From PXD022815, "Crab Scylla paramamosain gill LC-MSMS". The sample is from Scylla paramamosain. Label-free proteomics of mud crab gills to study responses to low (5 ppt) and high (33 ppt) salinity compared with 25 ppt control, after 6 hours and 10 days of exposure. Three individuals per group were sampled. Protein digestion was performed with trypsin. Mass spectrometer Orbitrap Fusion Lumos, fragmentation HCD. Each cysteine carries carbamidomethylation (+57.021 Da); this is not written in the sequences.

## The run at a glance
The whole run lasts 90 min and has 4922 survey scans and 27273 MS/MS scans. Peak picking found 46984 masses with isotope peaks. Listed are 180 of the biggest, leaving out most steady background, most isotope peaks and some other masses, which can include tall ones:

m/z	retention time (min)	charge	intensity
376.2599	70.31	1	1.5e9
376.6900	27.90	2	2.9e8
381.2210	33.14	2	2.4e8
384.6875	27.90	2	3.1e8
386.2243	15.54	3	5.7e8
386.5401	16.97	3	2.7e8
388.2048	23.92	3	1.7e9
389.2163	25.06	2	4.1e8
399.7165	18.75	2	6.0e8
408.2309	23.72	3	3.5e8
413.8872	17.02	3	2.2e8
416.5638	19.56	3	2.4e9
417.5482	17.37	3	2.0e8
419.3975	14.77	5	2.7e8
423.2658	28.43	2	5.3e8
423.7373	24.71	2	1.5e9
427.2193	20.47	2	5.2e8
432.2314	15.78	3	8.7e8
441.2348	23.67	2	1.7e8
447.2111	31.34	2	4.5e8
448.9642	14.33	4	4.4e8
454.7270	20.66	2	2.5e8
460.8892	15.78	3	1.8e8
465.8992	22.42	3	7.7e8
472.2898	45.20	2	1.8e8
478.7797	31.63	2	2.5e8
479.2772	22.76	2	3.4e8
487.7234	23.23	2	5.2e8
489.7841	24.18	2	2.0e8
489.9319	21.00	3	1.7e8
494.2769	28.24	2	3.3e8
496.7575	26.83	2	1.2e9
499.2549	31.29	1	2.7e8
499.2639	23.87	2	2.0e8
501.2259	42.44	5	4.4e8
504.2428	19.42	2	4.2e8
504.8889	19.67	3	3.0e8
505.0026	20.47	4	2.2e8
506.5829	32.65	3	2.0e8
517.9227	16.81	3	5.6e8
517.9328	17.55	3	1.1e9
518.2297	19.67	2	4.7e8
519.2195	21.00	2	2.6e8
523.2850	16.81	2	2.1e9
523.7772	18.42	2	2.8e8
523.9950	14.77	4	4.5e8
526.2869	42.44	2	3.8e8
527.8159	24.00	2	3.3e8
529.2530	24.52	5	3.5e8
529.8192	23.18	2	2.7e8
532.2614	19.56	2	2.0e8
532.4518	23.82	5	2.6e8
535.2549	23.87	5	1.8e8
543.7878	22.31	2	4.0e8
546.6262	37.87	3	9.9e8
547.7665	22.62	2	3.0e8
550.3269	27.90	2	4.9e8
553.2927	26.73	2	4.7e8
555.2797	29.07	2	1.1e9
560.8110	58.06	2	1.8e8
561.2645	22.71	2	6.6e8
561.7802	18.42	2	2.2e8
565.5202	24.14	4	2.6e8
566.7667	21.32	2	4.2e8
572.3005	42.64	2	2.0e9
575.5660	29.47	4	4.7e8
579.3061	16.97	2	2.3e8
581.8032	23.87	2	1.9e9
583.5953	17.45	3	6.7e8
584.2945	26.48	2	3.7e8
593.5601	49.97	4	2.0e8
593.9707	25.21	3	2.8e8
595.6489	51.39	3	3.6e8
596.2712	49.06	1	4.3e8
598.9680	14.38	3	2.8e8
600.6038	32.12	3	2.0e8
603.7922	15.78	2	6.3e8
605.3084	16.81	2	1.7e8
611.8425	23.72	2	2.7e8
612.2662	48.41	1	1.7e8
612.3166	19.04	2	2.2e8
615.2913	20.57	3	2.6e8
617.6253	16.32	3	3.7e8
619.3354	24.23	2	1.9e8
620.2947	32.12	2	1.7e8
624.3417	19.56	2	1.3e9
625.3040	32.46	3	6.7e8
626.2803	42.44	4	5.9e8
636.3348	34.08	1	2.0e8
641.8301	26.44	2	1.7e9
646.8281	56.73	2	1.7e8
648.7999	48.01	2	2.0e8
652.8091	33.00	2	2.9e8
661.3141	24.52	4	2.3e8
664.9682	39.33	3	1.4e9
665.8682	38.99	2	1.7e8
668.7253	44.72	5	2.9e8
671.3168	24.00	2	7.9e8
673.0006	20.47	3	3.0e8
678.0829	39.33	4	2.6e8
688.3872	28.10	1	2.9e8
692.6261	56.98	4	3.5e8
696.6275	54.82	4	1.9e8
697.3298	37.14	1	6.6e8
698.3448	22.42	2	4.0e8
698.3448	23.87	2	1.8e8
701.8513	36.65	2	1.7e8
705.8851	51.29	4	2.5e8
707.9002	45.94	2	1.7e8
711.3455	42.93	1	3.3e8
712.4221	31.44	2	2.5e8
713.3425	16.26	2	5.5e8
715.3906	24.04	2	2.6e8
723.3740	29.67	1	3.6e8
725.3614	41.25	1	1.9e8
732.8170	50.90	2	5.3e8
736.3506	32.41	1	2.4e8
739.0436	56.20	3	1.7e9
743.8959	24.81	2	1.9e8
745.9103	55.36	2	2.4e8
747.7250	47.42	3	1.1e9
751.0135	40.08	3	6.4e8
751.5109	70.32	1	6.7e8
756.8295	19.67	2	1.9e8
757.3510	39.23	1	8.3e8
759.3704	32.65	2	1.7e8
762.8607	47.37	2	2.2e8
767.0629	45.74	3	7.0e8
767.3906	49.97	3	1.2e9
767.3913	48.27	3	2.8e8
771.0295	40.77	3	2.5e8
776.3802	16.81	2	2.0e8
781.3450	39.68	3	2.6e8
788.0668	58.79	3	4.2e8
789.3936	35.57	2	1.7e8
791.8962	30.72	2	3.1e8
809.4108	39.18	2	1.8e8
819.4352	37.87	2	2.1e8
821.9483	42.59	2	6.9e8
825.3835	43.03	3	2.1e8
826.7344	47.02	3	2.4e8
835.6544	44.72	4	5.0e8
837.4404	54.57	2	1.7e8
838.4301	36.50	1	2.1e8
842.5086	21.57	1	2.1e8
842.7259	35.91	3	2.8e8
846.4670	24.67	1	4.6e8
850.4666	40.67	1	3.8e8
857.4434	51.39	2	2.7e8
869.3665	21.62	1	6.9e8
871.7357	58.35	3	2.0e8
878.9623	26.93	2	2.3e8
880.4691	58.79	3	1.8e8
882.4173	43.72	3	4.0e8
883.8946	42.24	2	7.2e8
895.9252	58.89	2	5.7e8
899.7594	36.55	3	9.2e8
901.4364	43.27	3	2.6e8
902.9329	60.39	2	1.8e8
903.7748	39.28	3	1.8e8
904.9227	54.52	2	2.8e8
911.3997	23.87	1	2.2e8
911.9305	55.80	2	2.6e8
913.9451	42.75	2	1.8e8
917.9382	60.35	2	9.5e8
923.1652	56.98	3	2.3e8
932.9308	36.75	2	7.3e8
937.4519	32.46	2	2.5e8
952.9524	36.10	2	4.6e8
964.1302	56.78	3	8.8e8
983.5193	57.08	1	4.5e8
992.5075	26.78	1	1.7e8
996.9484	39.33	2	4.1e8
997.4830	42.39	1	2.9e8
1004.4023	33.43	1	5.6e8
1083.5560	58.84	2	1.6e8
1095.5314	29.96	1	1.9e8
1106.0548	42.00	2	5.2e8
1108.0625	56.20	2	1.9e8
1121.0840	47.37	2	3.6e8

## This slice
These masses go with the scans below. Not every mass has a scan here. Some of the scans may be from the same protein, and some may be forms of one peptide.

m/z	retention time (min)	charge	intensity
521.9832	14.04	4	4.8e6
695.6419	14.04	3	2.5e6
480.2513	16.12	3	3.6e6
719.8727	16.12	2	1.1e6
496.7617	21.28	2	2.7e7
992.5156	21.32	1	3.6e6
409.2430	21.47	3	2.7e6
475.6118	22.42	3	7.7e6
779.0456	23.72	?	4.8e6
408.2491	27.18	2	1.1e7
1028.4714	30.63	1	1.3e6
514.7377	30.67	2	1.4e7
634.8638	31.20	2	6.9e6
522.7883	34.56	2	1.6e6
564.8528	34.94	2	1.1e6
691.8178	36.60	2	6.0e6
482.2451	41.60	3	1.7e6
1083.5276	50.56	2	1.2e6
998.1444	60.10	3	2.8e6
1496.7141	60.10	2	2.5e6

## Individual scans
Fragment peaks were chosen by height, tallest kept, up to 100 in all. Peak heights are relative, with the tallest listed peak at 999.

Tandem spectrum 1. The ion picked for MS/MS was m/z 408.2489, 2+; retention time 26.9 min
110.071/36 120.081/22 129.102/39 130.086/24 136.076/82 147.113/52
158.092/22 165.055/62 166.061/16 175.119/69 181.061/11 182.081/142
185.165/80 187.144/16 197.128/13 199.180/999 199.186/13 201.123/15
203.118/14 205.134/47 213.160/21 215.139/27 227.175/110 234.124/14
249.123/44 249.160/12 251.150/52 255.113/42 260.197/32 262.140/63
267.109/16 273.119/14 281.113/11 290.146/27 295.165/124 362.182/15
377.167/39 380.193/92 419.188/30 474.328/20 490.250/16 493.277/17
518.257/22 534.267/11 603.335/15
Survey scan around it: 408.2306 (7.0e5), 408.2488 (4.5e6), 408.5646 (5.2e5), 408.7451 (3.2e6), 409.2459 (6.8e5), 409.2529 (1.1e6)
Fragment matches: {"147.113": "y1", "262.140": "y2", "377.167": "y3", "490.250": "y4", "603.335": "y5", "213.160": "b2", "129.102": "y1-H2O", "130.086": "y1-NH3", "185.165": "a2"}
Candidate sequences:
1) LVLIDDK (85%)
2) none of these (15%)
From: AAA+ ATPase domain-containing protein (O3P69_001447, A0AAW0V2K9)

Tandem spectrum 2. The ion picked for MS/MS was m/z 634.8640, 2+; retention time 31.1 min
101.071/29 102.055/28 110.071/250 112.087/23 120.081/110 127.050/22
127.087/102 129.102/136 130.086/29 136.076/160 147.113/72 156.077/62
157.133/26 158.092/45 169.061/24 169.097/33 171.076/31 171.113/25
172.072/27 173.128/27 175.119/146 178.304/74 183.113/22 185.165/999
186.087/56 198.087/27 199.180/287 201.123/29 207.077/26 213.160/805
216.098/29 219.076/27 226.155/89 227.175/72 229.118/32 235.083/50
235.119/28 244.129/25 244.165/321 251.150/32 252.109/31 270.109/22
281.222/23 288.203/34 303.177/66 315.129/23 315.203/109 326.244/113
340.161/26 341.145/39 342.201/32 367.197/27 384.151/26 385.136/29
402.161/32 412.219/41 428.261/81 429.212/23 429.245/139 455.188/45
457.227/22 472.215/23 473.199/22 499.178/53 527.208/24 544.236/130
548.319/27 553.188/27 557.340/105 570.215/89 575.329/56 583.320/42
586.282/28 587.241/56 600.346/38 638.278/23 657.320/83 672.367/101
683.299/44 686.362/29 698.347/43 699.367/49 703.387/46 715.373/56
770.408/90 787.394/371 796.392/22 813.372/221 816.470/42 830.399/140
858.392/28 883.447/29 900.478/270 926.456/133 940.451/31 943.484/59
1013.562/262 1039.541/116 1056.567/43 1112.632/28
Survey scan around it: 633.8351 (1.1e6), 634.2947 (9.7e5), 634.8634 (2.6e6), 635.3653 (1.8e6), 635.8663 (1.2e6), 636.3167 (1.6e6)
Relative to scan 1, the neutral mass is about 453.23 Da heavier. Recurring here: scan 1's b2 and y1. Moved by the same mass: that scan's y2 to 715.373 (y6 here), y3 to 830.399 (y7 here), y4 to 943.484 (y8 here), y5 to 1056.567 (y9 here).
Fragment matches: {"147.113": "y1", "244.165": "y2", "315.203": "y3", "429.245": "y4", "600.346": "y5", "715.373": "y6", "830.399": "y7", "943.484": "y8", "1056.567": "y9", "213.160": "b2", "326.244": "b3", "129.102": "y1-H2O", "130.086": "y1-NH3", "226.155": "y2-H2O", "412.219": "y4-NH3", "583.320": "y5-NH3", "698.347": "y6-NH3", "813.372": "y7-NH3", "926.456": "y8-NH3", "1039.541": "y9-NH3", "185.165": "a2", "158.092": "internal-NA-CO", "169.097": "internal-AP", "186.087": "internal-NA", "199.180": "internal-LI-CO", "201.123": "internal-ID-CO", "227.175": "internal-LI", "229.118": "internal-ID", "342.201": "internal-LID", "402.161": "internal-DDK[+43.0058]", "457.227": "internal-LIDD", "472.215": "internal-DK[+43.0058]NA"}
Candidate sequences:
1) LVLIDDK[+43.0058]NAPK (90%)
From: AAA+ ATPase domain-containing protein (O3P69_001447, A0AAW0V2K9)

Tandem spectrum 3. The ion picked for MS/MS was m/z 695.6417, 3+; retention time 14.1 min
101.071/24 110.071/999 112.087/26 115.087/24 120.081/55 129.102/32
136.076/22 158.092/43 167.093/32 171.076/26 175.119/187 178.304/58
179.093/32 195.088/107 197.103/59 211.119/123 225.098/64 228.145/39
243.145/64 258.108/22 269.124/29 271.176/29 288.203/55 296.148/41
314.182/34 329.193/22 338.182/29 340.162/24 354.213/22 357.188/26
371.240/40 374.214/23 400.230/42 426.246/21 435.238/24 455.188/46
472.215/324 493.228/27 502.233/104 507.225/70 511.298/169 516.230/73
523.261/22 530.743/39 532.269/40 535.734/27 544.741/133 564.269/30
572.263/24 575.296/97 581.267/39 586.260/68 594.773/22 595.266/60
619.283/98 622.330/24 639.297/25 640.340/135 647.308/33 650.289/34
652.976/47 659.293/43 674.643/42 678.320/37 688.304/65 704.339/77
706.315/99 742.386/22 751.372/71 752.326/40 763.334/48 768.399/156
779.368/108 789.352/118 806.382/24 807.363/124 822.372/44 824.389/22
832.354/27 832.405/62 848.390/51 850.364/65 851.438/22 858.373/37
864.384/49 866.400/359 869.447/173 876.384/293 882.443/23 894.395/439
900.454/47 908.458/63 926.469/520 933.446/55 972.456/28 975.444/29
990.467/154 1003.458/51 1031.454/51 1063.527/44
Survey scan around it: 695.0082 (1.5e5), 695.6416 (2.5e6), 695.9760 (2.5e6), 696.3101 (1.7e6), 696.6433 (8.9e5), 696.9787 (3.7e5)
Fragment matches: {"175.119": "y1", "288.203": "y2", "435.238": "y3", "639.297": "y5", "228.145": "b2", "357.188": "b3", "472.215": "b4", "619.283": "b5", "706.315": "b6", "807.363": "b7", "894.395": "b8", "1031.454": "b9", "516.230": "b9++", "544.741": "b10++", "595.266": "b11++", "659.293": "b12++", "752.326": "b14++", "158.092": "y1-NH3", "271.176": "y2-NH3", "371.240": "y3-CH4SO", "575.296": "y5-CH4SO", "704.339": "y6-CH4SO", "933.446": "y8-CH4SO", "990.467": "y9-CH4SO", "211.119": "b2-NH3", "340.162": "b3-NH3", "455.188": "b4-NH3", "688.304": "b6-H2O", "789.352": "b7-H2O", "876.384": "b8-H2O", "507.225": "b9-H2O++", "535.734": "b10-H2O++", "586.260": "b11-H2O++", "650.289": "b12-H2O++", "329.193": "a3", "678.320": "a6", "779.368": "a7", "866.400": "a8", "1003.458": "a9", "167.093": "internal-HG-CO", "195.088": "internal-HG", "197.103": "internal-SH-CO", "225.098": "internal-SH", "258.108": "internal-QE", "101.071": "imm. Q", "110.071": "imm. H", "112.087": "imm. R-NH3", "120.081": "imm. F"}
Candidate sequences:
1) AREDFSTSHGTQEGM[+15.9949]M[+15.9949]IR (99%)
From: AAA+ ATPase domain-containing protein (O3P69_001447, A0AAW0V2K9)

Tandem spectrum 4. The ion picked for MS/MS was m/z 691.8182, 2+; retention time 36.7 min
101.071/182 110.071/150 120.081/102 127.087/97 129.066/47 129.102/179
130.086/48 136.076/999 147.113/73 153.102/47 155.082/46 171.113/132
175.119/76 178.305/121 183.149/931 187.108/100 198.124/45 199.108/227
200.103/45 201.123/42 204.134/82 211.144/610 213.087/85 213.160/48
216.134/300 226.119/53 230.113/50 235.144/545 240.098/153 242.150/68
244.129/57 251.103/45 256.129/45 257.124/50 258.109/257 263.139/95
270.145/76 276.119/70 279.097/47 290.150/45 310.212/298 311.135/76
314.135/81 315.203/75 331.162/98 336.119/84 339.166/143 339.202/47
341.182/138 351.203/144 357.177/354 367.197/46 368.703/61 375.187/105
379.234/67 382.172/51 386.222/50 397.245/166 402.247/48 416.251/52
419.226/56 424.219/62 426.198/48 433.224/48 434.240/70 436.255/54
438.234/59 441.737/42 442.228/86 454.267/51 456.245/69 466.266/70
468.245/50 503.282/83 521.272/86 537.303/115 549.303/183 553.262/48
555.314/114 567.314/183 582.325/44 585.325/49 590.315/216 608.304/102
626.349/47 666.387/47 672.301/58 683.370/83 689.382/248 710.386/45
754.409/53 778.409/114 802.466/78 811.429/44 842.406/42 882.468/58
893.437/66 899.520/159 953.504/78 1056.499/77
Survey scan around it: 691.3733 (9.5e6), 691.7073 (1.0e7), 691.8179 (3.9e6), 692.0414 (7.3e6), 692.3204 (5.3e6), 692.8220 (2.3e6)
Fragment matches: {"147.113": "y1", "204.134": "y2", "351.203": "y3", "672.301": "y6", "842.406": "y8", "263.139": "b2", "426.198": "b3", "129.102": "y1-H2O", "130.086": "y1-NH3", "187.108": "y2-NH3", "434.240": "y4-CH4SO", "521.272": "y5-CH4SO", "608.304": "y6-CH4SO", "778.409": "y8-CH4SO", "893.437": "y9-CH4SO", "1056.499": "y10-CH4SO", "235.144": "a2", "120.081": "imm. F", "136.076": "imm. Y"}
Candidate sequences:
1) YVYDGLSSM[+15.9949]FGK (99%)
From: AAA+ ATPase domain-containing protein (O3P69_001447, A0AAW0V2K9)

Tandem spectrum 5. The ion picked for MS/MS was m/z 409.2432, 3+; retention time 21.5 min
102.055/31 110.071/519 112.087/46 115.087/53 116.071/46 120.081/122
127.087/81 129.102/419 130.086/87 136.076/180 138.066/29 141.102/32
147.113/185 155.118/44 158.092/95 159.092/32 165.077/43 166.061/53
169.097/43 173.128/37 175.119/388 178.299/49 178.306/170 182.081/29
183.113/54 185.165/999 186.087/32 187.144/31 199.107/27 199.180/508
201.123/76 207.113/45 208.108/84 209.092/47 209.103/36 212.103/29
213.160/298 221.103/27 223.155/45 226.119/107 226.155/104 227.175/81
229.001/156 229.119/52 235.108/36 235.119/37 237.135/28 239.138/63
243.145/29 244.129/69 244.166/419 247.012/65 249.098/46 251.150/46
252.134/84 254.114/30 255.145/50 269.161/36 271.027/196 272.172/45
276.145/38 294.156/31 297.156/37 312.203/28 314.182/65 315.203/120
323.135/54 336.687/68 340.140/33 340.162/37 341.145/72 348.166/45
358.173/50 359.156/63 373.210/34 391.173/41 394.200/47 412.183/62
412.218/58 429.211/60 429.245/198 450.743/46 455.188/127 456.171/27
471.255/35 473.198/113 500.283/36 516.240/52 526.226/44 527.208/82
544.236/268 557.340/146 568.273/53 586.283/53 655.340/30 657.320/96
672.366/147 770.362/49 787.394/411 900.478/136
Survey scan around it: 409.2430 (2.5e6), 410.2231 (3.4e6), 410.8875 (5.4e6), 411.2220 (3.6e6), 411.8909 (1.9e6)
Relative to scan 2, this peptide measures about 43.01 Da lighter. The peaks in common include that scan's b2, y1, y2, y3 and y4. Shifted by that mass: that scan's y5 to 557.340, y6 to 672.366, y7 to 787.394, y8 to 900.478.
Fragment matches: {"147.113": "y1", "244.166": "y2", "315.203": "y3", "429.245": "y4", "557.340": "y5", "672.366": "y6", "336.687": "y6++", "787.394": "y7", "394.200": "y7++", "900.478": "y8", "450.743": "y8++", "213.160": "b2", "129.102": "y1-H2O", "130.086": "y1-NH3", "226.155": "y2-H2O", "412.218": "y4-NH3", "655.340": "y6-NH3", "770.362": "y7-NH3", "185.165": "a2", "314.182": "internal-KNA", "358.173": "internal-DKN", "359.156": "internal-DDK", "429.211": "internal-DKNA", "473.198": "internal-DDKN"}
Candidate sequences:
1) LVLIDDKNAPK (99%)
From: AAA+ ATPase domain-containing protein (O3P69_001447, A0AAW0V2K9)

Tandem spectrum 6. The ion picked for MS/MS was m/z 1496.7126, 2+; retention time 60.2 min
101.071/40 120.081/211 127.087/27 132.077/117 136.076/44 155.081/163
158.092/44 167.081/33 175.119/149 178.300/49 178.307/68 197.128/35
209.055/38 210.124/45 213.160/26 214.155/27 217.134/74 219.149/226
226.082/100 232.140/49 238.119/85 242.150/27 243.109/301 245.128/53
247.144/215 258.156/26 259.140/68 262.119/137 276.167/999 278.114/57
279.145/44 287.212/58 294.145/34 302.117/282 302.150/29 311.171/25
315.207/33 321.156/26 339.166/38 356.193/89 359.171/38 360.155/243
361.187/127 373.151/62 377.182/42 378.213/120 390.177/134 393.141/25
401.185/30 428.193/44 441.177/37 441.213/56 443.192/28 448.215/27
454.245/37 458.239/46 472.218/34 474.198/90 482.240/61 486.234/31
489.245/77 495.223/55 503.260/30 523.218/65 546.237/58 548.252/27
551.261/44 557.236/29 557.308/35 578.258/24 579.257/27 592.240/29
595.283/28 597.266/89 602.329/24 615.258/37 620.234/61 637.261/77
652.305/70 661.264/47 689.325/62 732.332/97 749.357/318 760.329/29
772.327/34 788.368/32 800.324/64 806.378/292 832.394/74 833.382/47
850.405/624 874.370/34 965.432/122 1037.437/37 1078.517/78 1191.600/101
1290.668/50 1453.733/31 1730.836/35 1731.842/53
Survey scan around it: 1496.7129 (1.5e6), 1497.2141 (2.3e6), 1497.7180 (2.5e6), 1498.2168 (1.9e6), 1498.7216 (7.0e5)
Fragment matches: {"175.119": "y1", "276.167": "y2", "448.215": "y4", "595.283": "y5", "652.305": "y6", "749.357": "y7", "850.405": "y8", "965.432": "y9", "1078.517": "y10", "1191.600": "y11", "1290.668": "y12", "1453.733": "y13", "1730.836": "y15", "247.144": "b2", "361.187": "b3", "489.245": "b4", "602.329": "b5", "158.092": "y1-NH3", "258.156": "y2-H2O", "259.140": "y2-NH3", "578.258": "y5-NH3", "732.332": "y7-NH3", "832.394": "y8-H2O", "833.382": "y8-NH3", "472.218": "b4-NH3", "219.149": "a2", "127.087": "internal-PG-CO", "155.081": "internal-PG", "213.160": "internal-VL", "214.155": "internal-QL-CO", "217.134": "internal-PF-CO", "242.150": "internal-QL", "243.109": "internal-NQ", "245.128": "internal-PF", "262.119": "internal-FN", "278.114": "internal-YN", "302.117": "internal-PGM[+15.9949]", "302.150": "internal-PGF", "356.193": "internal-NQL", "359.171": "internal-PGFG", "360.155": "internal-PFD", "377.182": "internal-NYV", "390.177": "internal-FNQ", "393.141": "internal-DYN", "441.177": "internal-YNY", "474.198": "internal-PGFGD", "503.260": "internal-FNQL", "523.218": "internal-PFDY", "546.237": "internal-PGM[+15.9949]PF", "637.261": "internal-PFDYN", "661.264": "internal-PGM[+15.9949]PFD", "800.324": "internal-PFDYNY", "101.071": "imm. Q", "120.081": "imm. F", "136.076": "imm. Y", "1731.842": "y15 isotope"}
Candidate sequences:
1) VFNQLPGM[+15.9949]PFDYNYVLIDTPGFGDTR (95%)
From: AAA+ ATPase domain-containing protein (O3P69_001447, A0AAW0V2K9)

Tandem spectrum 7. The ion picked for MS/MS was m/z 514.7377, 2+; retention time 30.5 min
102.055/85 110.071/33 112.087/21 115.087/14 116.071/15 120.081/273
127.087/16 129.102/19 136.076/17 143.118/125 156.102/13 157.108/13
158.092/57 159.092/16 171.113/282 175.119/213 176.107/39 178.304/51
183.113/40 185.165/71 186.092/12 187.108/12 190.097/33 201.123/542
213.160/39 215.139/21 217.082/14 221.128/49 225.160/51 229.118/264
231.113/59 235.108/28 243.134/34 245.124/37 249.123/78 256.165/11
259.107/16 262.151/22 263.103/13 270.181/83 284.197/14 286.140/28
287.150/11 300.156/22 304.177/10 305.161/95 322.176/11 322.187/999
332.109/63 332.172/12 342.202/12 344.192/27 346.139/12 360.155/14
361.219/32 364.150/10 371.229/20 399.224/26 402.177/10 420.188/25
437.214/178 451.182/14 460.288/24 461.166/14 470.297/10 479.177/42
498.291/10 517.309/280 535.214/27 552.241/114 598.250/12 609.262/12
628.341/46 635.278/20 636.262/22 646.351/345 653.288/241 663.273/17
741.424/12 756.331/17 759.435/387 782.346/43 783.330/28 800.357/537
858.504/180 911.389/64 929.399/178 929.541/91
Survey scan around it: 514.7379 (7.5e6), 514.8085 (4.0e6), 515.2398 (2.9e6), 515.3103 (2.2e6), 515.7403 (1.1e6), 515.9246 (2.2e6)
Fragment matches: {"175.119": "y1", "322.187": "y2", "437.214": "y3", "552.241": "y4", "653.288": "y5", "800.357": "y6", "929.399": "y7", "229.118": "b2", "157.108": "y1-H2O", "158.092": "y1-NH3", "304.177": "y2-H2O", "305.161": "y2-NH3", "420.188": "y3-NH3", "535.214": "y4-NH3", "635.278": "y5-H2O", "636.262": "y5-NH3", "782.346": "y6-H2O", "783.330": "y6-NH3", "911.389": "y7-H2O", "201.123": "a2", "217.082": "internal-TD", "221.128": "internal-FT-CO", "231.113": "internal-FT-H2O", "235.108": "internal-DF-CO", "249.123": "internal-FT", "263.103": "internal-DF", "332.109": "internal-TDD", "346.139": "internal-FTD-H2O", "364.150": "internal-FTD", "479.177": "internal-FTDD", "102.055": "imm. E", "112.087": "imm. R-NH3", "120.081": "imm. F"}
Candidate sequences:
1) VEFTDDFR (99%)
From: AAA+ ATPase domain-containing protein (O3P69_001447, A0AAW0V2K9)
Probable second peptide in the scan: VAVLEGVVSR, 2+, precursor 514.81. Ions: b2 171.113, y2 262.151, b3 270.181, y3 361.219, y4 460.288, y5 517.309, y6 646.351, y7 759.435, y8 858.504, y9 929.541

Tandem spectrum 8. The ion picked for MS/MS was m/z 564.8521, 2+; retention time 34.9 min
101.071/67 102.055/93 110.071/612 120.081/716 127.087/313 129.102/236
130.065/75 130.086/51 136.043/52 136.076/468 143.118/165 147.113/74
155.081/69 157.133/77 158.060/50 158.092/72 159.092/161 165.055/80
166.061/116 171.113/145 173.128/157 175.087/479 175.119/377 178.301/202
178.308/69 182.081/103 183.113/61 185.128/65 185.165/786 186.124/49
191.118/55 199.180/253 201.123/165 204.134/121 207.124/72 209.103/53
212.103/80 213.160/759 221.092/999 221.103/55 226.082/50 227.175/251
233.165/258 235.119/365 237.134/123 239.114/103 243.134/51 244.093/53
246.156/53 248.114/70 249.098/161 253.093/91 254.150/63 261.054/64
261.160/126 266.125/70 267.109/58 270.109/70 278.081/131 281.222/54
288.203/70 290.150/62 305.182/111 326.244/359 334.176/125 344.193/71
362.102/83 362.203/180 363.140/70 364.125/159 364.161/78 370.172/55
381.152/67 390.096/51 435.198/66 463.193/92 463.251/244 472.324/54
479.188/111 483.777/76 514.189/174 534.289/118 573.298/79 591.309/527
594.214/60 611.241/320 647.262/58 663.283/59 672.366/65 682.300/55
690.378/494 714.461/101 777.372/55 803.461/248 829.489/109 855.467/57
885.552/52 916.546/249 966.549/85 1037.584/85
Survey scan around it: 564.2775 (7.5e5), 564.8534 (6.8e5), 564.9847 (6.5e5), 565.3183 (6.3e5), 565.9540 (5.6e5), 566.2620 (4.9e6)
Fragment matches: {"147.113": "y1", "204.134": "y2", "305.182": "y3", "362.203": "y4", "463.251": "y5", "534.289": "y6", "591.309": "y7", "690.378": "y8", "803.461": "y9", "916.546": "y10", "213.160": "b2", "326.244": "b3", "129.102": "y1-H2O", "130.086": "y1-NH3", "186.124": "y2-H2O", "344.193": "y4-H2O", "573.298": "y7-H2O", "672.366": "y8-H2O", "185.165": "a2"}
Candidate sequences:
1) VILLVGATGTGK (99%)
From: AAA+ ATPase domain-containing protein (O3P69_001447, A0AAW0V2K9)

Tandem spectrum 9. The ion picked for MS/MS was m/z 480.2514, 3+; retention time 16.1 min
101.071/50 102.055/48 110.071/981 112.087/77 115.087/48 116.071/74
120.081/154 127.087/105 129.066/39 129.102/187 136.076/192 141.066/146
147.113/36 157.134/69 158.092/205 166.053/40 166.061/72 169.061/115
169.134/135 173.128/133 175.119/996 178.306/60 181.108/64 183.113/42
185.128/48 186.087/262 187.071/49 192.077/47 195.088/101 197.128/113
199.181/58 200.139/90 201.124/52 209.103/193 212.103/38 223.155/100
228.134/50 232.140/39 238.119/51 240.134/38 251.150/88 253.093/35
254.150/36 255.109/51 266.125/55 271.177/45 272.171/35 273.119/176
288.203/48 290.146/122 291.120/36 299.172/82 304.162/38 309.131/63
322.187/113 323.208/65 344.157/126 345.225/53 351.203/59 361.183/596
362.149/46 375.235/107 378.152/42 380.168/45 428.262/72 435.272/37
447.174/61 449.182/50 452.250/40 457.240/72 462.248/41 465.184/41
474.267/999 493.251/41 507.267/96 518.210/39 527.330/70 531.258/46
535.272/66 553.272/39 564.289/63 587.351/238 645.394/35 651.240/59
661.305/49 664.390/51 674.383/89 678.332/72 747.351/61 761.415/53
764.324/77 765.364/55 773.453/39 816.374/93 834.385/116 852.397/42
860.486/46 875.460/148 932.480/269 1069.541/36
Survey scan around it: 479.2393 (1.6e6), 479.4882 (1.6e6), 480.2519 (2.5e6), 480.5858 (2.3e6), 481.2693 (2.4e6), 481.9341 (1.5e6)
Fragment matches: {"175.119": "y1", "290.146": "y2", "361.183": "y3", "474.267": "y4", "587.351": "y5", "674.383": "y6", "761.415": "y7", "875.460": "y8", "932.480": "y9", "1069.541": "y10", "535.272": "y10++", "186.087": "b2", "299.172": "b3", "507.267": "b5", "564.289": "b6", "678.332": "b7", "765.364": "b8", "852.397": "b9", "273.119": "y2-NH3", "344.157": "y3-NH3", "457.240": "y4-NH3", "169.061": "b2-NH3", "661.305": "b7-NH3", "747.351": "b8-H2O", "834.385": "b9-H2O", "158.092": "a2", "271.177": "a3", "157.134": "internal-IA-CO", "173.128": "internal-SI-CO", "181.108": "internal-AH-CO", "183.113": "internal-SI-H2O", "185.128": "internal-IA", "187.071": "internal-AD", "195.088": "internal-HG", "200.139": "internal-NI-CO", "201.124": "internal-SI", "209.103": "internal-AH", "228.134": "internal-NI", "266.125": "internal-AHG", "309.131": "internal-HGN", "322.187": "internal-IAH", "380.168": "internal-AHGN", "110.071": "imm. H", "112.087": "imm. R-NH3"}
Candidate sequences:
1) ANIAHGNSSILADR (99%)
From: C-1-tetrahydrofolate synthase, cytoplasmic (O3P69_012202, A0AAW0TC43)

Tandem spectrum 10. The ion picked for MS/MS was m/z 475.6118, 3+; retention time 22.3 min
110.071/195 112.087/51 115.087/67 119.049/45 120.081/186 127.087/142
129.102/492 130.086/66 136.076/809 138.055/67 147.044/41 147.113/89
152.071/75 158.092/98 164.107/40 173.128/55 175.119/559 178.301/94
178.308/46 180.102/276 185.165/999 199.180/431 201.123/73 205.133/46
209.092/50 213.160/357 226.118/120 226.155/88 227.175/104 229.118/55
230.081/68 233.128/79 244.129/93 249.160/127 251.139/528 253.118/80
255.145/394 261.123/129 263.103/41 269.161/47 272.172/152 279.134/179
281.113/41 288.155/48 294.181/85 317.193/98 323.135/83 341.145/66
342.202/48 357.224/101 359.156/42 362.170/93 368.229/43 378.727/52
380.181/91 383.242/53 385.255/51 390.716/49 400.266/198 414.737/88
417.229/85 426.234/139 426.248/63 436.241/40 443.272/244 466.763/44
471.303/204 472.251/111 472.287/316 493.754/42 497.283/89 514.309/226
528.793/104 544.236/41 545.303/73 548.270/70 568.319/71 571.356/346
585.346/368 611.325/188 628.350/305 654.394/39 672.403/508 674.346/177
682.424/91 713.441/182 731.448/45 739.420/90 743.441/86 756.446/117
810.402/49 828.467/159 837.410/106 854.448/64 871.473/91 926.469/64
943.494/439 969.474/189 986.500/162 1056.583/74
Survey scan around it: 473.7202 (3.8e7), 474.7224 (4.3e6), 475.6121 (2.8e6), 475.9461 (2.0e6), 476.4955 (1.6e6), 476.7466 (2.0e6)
Fragment matches: none
Candidate sequences: no reliable match

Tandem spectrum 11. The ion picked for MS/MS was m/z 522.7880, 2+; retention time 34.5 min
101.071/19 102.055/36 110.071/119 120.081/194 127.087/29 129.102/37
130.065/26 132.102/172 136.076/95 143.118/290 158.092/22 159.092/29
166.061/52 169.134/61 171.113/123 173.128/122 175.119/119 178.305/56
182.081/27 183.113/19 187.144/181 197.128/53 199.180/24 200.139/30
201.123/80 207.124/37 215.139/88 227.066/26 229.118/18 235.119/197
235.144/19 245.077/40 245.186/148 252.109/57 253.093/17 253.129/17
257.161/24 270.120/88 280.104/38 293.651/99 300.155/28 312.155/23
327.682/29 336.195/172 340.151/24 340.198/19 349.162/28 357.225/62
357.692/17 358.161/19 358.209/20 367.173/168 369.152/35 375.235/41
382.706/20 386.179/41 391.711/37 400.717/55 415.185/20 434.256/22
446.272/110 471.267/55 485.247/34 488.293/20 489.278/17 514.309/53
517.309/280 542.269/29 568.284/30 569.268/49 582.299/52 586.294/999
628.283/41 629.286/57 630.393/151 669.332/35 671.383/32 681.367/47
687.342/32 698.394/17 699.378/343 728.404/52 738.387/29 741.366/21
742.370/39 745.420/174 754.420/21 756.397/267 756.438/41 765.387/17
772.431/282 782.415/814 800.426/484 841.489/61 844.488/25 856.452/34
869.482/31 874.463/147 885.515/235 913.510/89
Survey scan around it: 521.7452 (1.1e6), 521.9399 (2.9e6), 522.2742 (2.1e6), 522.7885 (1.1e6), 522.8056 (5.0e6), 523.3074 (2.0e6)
Fragment matches: {"175.119": "y1", "375.235": "y3", "446.272": "y4", "517.309": "y5", "630.393": "y6", "745.420": "y7", "874.463": "y8", "171.113": "b2", "300.155": "b3", "415.185": "b4", "158.092": "y1-NH3", "257.161": "y2-NH3", "357.225": "y3-H2O", "358.209": "y3-NH3", "856.452": "y8-H2O", "143.118": "a2", "102.055": "imm. E"}
Candidate sequences:
1) GLEDIAATVR (99%)
From: Peripheral subunit-binding (PSBD) domain-containing protein (O3P69_010806, A0AAW0TFW1)

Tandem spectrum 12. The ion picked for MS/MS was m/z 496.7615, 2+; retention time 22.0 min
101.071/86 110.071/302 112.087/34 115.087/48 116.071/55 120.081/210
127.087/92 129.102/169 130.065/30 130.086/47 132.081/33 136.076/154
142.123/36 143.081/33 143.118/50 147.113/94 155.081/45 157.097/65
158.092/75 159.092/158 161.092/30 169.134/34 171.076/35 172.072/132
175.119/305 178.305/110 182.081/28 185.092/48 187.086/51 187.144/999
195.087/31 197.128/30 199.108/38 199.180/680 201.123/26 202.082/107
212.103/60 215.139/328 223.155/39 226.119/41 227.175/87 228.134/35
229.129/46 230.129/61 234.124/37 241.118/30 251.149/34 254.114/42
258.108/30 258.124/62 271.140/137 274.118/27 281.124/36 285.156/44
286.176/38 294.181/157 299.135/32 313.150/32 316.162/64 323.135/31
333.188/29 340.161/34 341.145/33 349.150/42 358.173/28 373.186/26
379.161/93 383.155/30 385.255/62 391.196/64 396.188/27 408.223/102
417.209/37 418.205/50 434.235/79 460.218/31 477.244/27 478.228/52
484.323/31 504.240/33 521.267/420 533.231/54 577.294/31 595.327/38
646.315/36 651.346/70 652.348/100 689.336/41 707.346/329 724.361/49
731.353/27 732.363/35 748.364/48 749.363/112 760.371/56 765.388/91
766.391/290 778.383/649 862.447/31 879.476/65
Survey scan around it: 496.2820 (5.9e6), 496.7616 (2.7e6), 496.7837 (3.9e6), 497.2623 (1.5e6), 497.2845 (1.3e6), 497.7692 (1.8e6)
Fragment matches: {"175.119": "y1", "333.188": "y3", "434.235": "y4", "521.267": "y5", "707.346": "y6", "778.383": "y7", "215.139": "b2", "286.176": "b3", "158.092": "y1-NH3", "229.129": "y2-NH3", "316.162": "y3-NH3", "417.209": "y4-NH3", "504.240": "y5-NH3", "689.336": "y6-H2O", "760.371": "y7-H2O", "197.128": "b2-H2O", "187.144": "a2", "112.087": "imm. R-NH3", "159.092": "imm. W"}
Candidate sequences:
1) TLAWSTSAR (99%)
From: VWFD domain-containing protein (O3P69_000191, A0AAW0UZE0)

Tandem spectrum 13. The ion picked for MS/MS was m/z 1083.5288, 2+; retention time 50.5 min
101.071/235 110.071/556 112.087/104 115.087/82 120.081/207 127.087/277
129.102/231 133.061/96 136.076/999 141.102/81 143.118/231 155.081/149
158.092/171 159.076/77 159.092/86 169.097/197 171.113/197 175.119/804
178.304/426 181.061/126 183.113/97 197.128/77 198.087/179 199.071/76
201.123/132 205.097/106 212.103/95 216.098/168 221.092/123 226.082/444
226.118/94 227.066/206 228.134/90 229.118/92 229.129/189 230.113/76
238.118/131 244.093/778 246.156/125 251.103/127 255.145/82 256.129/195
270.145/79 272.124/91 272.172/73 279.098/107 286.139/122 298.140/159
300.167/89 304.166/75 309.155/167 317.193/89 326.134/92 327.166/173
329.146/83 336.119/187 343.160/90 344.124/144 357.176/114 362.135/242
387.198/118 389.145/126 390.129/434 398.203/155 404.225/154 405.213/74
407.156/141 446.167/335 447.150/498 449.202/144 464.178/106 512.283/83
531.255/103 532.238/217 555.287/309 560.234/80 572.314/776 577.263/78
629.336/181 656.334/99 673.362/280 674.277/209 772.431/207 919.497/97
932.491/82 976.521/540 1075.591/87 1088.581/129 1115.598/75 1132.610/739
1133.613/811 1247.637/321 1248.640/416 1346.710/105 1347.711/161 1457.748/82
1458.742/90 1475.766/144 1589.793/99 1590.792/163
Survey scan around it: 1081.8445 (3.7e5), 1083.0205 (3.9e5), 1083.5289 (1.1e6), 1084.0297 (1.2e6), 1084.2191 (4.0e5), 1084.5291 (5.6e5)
Fragment matches: {"175.119": "y1", "246.156": "y2", "317.193": "y3", "404.225": "y4", "572.314": "y6", "673.362": "y7", "772.431": "y8", "919.497": "y9", "976.521": "y10", "1075.591": "y11", "1132.610": "y12", "1247.637": "y13", "1346.710": "y14", "1589.793": "y16", "244.093": "b2", "407.156": "b3", "464.178": "b4", "577.263": "b5", "158.092": "y1-NH3", "229.129": "y2-NH3", "300.167": "y3-NH3", "387.198": "y4-NH3", "555.287": "y6-NH3", "656.334": "y7-NH3", "1457.748": "y15-NH3", "226.082": "b2-H2O", "227.066": "b2-NH3", "389.145": "b3-H2O", "390.129": "b3-NH3", "446.167": "b4-H2O", "447.150": "b4-NH3", "560.234": "b5-NH3", "674.277": "b6-H2O", "101.071": "a1", "216.098": "a2", "141.102": "internal-PA-CO", "143.118": "internal-GI-CO", "159.076": "internal-AS", "169.097": "internal-PA", "171.113": "internal-GI", "183.113": "internal-VT-H2O", "201.123": "internal-VT", "205.097": "internal-GF", "212.103": "internal-ASA-H2O", "221.092": "internal-YG", "228.134": "internal-QV", "229.118": "internal-ID", "230.113": "internal-ASA", "238.118": "internal-PAS-H2O", "251.103": "internal-DY-CO", "256.129": "internal-PAS", "270.145": "internal-TPA", "272.124": "internal-VDG", "279.098": "internal-DY", "286.139": "internal-GID", "304.166": "internal-VGF", "327.166": "internal-PASA", "329.146": "internal-DGVG", "336.119": "internal-DYG", "343.160": "internal-DQV", "357.176": "internal-IDQ", "398.203": "internal-PASAA", "405.213": "internal-GFVT", "449.202": "internal-DYGI", "112.087": "imm. R-NH3", "120.081": "imm. F", "136.076": "imm. Y", "1133.613": "y12 isotope", "1248.640": "y13 isotope", "1347.711": "y14 isotope", "1458.742": "y15-NH3 isotope", "1590.792": "y16 isotope"}
Candidate sequences:
1) QDYGIDQVDGVGFVTPASAAR (99%)
From: AAA+ ATPase domain-containing protein (O3P69_001447, A0AAW0V2K9)

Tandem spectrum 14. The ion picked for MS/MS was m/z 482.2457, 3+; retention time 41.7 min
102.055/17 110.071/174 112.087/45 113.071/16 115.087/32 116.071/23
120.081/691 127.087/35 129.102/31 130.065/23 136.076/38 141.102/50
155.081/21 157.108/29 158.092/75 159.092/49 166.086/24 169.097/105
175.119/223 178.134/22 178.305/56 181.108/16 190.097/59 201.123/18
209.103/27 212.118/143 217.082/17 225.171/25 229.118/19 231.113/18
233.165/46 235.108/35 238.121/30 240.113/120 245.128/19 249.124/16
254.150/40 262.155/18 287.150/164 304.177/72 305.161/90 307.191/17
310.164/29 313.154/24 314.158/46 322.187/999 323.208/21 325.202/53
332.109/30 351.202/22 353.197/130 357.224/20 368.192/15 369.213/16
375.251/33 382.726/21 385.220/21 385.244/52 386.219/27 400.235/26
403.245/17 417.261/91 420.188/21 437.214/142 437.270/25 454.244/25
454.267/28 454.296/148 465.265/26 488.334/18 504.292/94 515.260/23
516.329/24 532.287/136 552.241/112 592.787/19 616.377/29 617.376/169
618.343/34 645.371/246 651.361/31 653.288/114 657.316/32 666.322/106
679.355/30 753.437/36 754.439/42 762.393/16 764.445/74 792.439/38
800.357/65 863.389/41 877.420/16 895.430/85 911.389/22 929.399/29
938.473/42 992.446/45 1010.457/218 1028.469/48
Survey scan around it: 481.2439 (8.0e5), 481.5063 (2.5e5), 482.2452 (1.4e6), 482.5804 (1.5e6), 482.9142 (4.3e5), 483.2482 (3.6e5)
Relative to scan 7, this peptide measures about 416.25 Da heavier. The peaks in common include that scan's y1, y2, y3, y4, y5, y6 and y7. Moved by the same mass: scan 7's b2 to 645.371 (b5 here).
Fragment matches: {"175.119": "y1", "322.187": "y2", "437.214": "y3", "552.241": "y4", "653.288": "y5", "800.357": "y6", "929.399": "y7", "1028.469": "y8", "592.787": "y9++", "666.322": "y10++", "417.261": "b3", "516.329": "b4", "645.371": "b5", "792.439": "b6", "157.108": "y1-H2O", "158.092": "y1-NH3", "304.177": "y2-H2O", "305.161": "y2-NH3", "420.188": "y3-NH3", "911.389": "y7-H2O", "1010.457": "y8-H2O", "657.316": "y10-H2O++", "400.235": "b3-NH3", "233.165": "a2", "488.334": "a4", "617.376": "a5", "764.445": "a6", "201.123": "internal-VE-CO", "217.082": "internal-TD", "229.118": "internal-VE", "231.113": "internal-FT-H2O", "249.124": "internal-FT", "332.109": "internal-TDD", "385.220": "internal-RVE", "403.245": "internal-FRV", "532.287": "internal-FRVE", "102.055": "imm. E", "112.087": "imm. R-NH3", "120.081": "imm. F"}
Candidate sequences:
1) IFRVEFTDDFR (99%)
From: AAA+ ATPase domain-containing protein (O3P69_001447, A0AAW0V2K9)

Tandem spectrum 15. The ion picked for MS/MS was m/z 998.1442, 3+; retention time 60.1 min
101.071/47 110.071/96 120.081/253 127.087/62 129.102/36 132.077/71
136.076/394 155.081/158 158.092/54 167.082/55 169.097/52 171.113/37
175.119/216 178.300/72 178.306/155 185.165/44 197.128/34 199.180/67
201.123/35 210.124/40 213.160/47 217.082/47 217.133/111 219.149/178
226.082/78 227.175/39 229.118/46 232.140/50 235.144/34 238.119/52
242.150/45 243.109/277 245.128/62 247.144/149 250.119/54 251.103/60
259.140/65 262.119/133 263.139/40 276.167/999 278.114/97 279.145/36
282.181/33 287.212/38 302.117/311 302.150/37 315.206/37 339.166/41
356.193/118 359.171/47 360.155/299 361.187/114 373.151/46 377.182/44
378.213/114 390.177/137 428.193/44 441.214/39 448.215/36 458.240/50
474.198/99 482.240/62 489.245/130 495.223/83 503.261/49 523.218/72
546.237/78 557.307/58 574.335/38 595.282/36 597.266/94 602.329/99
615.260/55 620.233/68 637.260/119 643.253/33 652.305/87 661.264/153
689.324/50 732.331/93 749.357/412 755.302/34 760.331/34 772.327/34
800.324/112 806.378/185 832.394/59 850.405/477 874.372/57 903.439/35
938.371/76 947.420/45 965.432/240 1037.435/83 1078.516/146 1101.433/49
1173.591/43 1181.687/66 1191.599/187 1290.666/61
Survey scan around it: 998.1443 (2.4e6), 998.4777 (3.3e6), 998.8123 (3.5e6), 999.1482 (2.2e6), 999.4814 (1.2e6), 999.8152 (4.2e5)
Same neutral mass as scan 6, at another charge and at about the same time. The peaks in common include scan 6's y5, y6, y7, y8, y9, y10, y11 and y12.
Fragment matches: {"175.119": "y1", "276.167": "y2", "448.215": "y4", "595.282": "y5", "652.305": "y6", "749.357": "y7", "850.405": "y8", "965.432": "y9", "1078.516": "y10", "1191.599": "y11", "1290.666": "y12", "247.144": "b2", "361.187": "b3", "489.245": "b4", "602.329": "b5", "903.439": "b8", "158.092": "y1-NH3", "259.140": "y2-NH3", "732.331": "y7-NH3", "832.394": "y8-H2O", "947.420": "y9-H2O", "1173.591": "y11-H2O", "219.149": "a2", "574.335": "a5", "127.087": "internal-PG-CO", "155.081": "internal-PG", "185.165": "internal-VL-CO", "199.180": "internal-LI-CO", "201.123": "internal-ID-CO", "213.160": "internal-VL", "217.082": "internal-DT", "217.133": "internal-PF-CO", "227.175": "internal-LI", "229.118": "internal-ID", "235.144": "internal-YV-CO", "242.150": "internal-QL", "243.109": "internal-NQ", "245.128": "internal-PF", "250.119": "internal-YN-CO", "262.119": "internal-FN", "263.139": "internal-YV", "278.114": "internal-YN", "302.117": "internal-PGM[+15.9949]", "302.150": "internal-PGF", "356.193": "internal-NQL", "359.171": "internal-PGFG", "360.155": "internal-PFD", "377.182": "internal-NYV", "390.177": "internal-FNQ", "474.198": "internal-PGFGD", "503.261": "internal-FNQL", "523.218": "internal-PFDY", "546.237": "internal-PGM[+15.9949]PF", "637.260": "internal-PFDYN", "661.264": "internal-PGM[+15.9949]PFD", "800.324": "internal-PFDYNY", "101.071": "imm. Q", "120.081": "imm. F", "136.076": "imm. Y"}
Candidate sequences:
1) VFNQLPGM[+15.9949]PFDYNYVLIDTPGFGDTR (90%)
2) VFNQLP[+15.9949]GMPFDYNYVLIDTPGFGDTR (10%)
Too few site-determining ions to place the modification firmly.
From: AAA+ ATPase domain-containing protein (O3P69_001447, A0AAW0V2K9)

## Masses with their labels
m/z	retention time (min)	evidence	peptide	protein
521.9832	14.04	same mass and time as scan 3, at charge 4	AREDFSTSHGTQEGM[+15.9949]M[+15.9949]IR	AAA+ ATPase domain-containing protein (A0AAW0V2K9)
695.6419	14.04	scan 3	AREDFSTSHGTQEGM[+15.9949]M[+15.9949]IR	AAA+ ATPase domain-containing protein (A0AAW0V2K9)
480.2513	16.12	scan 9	ANIAHGNSSILADR	C-1-tetrahydrofolate synthase, cytoplasmic (A0AAW0TC43)
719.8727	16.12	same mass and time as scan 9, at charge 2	ANIAHGNSSILADR	C-1-tetrahydrofolate synthase, cytoplasmic (A0AAW0TC43)
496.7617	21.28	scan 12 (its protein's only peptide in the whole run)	TLAWSTSAR	VWFD domain-containing protein (A0AAW0UZE0) (rests on one peptide)
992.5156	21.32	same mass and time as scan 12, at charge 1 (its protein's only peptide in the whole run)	TLAWSTSAR	VWFD domain-containing protein (A0AAW0UZE0) (rests on one peptide)
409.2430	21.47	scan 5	LVLIDDKNAPK	AAA+ ATPase domain-containing protein (A0AAW0V2K9)
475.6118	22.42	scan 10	no label	-
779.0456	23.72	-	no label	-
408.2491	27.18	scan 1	LVLIDDK	AAA+ ATPase domain-containing protein (A0AAW0V2K9)
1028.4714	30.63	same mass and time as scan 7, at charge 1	VEFTDDFR	AAA+ ATPase domain-containing protein (A0AAW0V2K9)
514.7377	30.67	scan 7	VEFTDDFR	AAA+ ATPase domain-containing protein (A0AAW0V2K9)
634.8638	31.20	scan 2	LVLIDDK[+43.0058]NAPK	AAA+ ATPase domain-containing protein (A0AAW0V2K9)
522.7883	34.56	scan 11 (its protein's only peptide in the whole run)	GLEDIAATVR	Peripheral subunit-binding (PSBD) domain-containing protein (A0AAW0TFW1) (rests on one peptide)
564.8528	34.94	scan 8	VILLVGATGTGK	AAA+ ATPase domain-containing protein (A0AAW0V2K9)
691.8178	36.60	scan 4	YVYDGLSSM[+15.9949]FGK	AAA+ ATPase domain-containing protein (A0AAW0V2K9)
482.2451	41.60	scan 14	IFRVEFTDDFR	AAA+ ATPase domain-containing protein (A0AAW0V2K9)
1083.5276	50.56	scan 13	QDYGIDQVDGVGFVTPASAAR	AAA+ ATPase domain-containing protein (A0AAW0V2K9)
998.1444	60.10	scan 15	VFNQLPGM[+15.9949]PFDYNYVLIDTPGFGDTR (site uncertain)	AAA+ ATPase domain-containing protein (A0AAW0V2K9)
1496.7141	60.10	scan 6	VFNQLPGM[+15.9949]PFDYNYVLIDTPGFGDTR	AAA+ ATPase domain-containing protein (A0AAW0V2K9)

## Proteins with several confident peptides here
- Scans 1, 2, 3, 4, 5, 6, 7, 8, 13, 14 and 15: 9 peptides of AAA+ ATPase domain-containing protein (O3P69_001447, A0AAW0V2K9). These scans cover residues 77-94, 124-135, 146-167, 182-207, 225-245 and 252-263 of its 290 residues.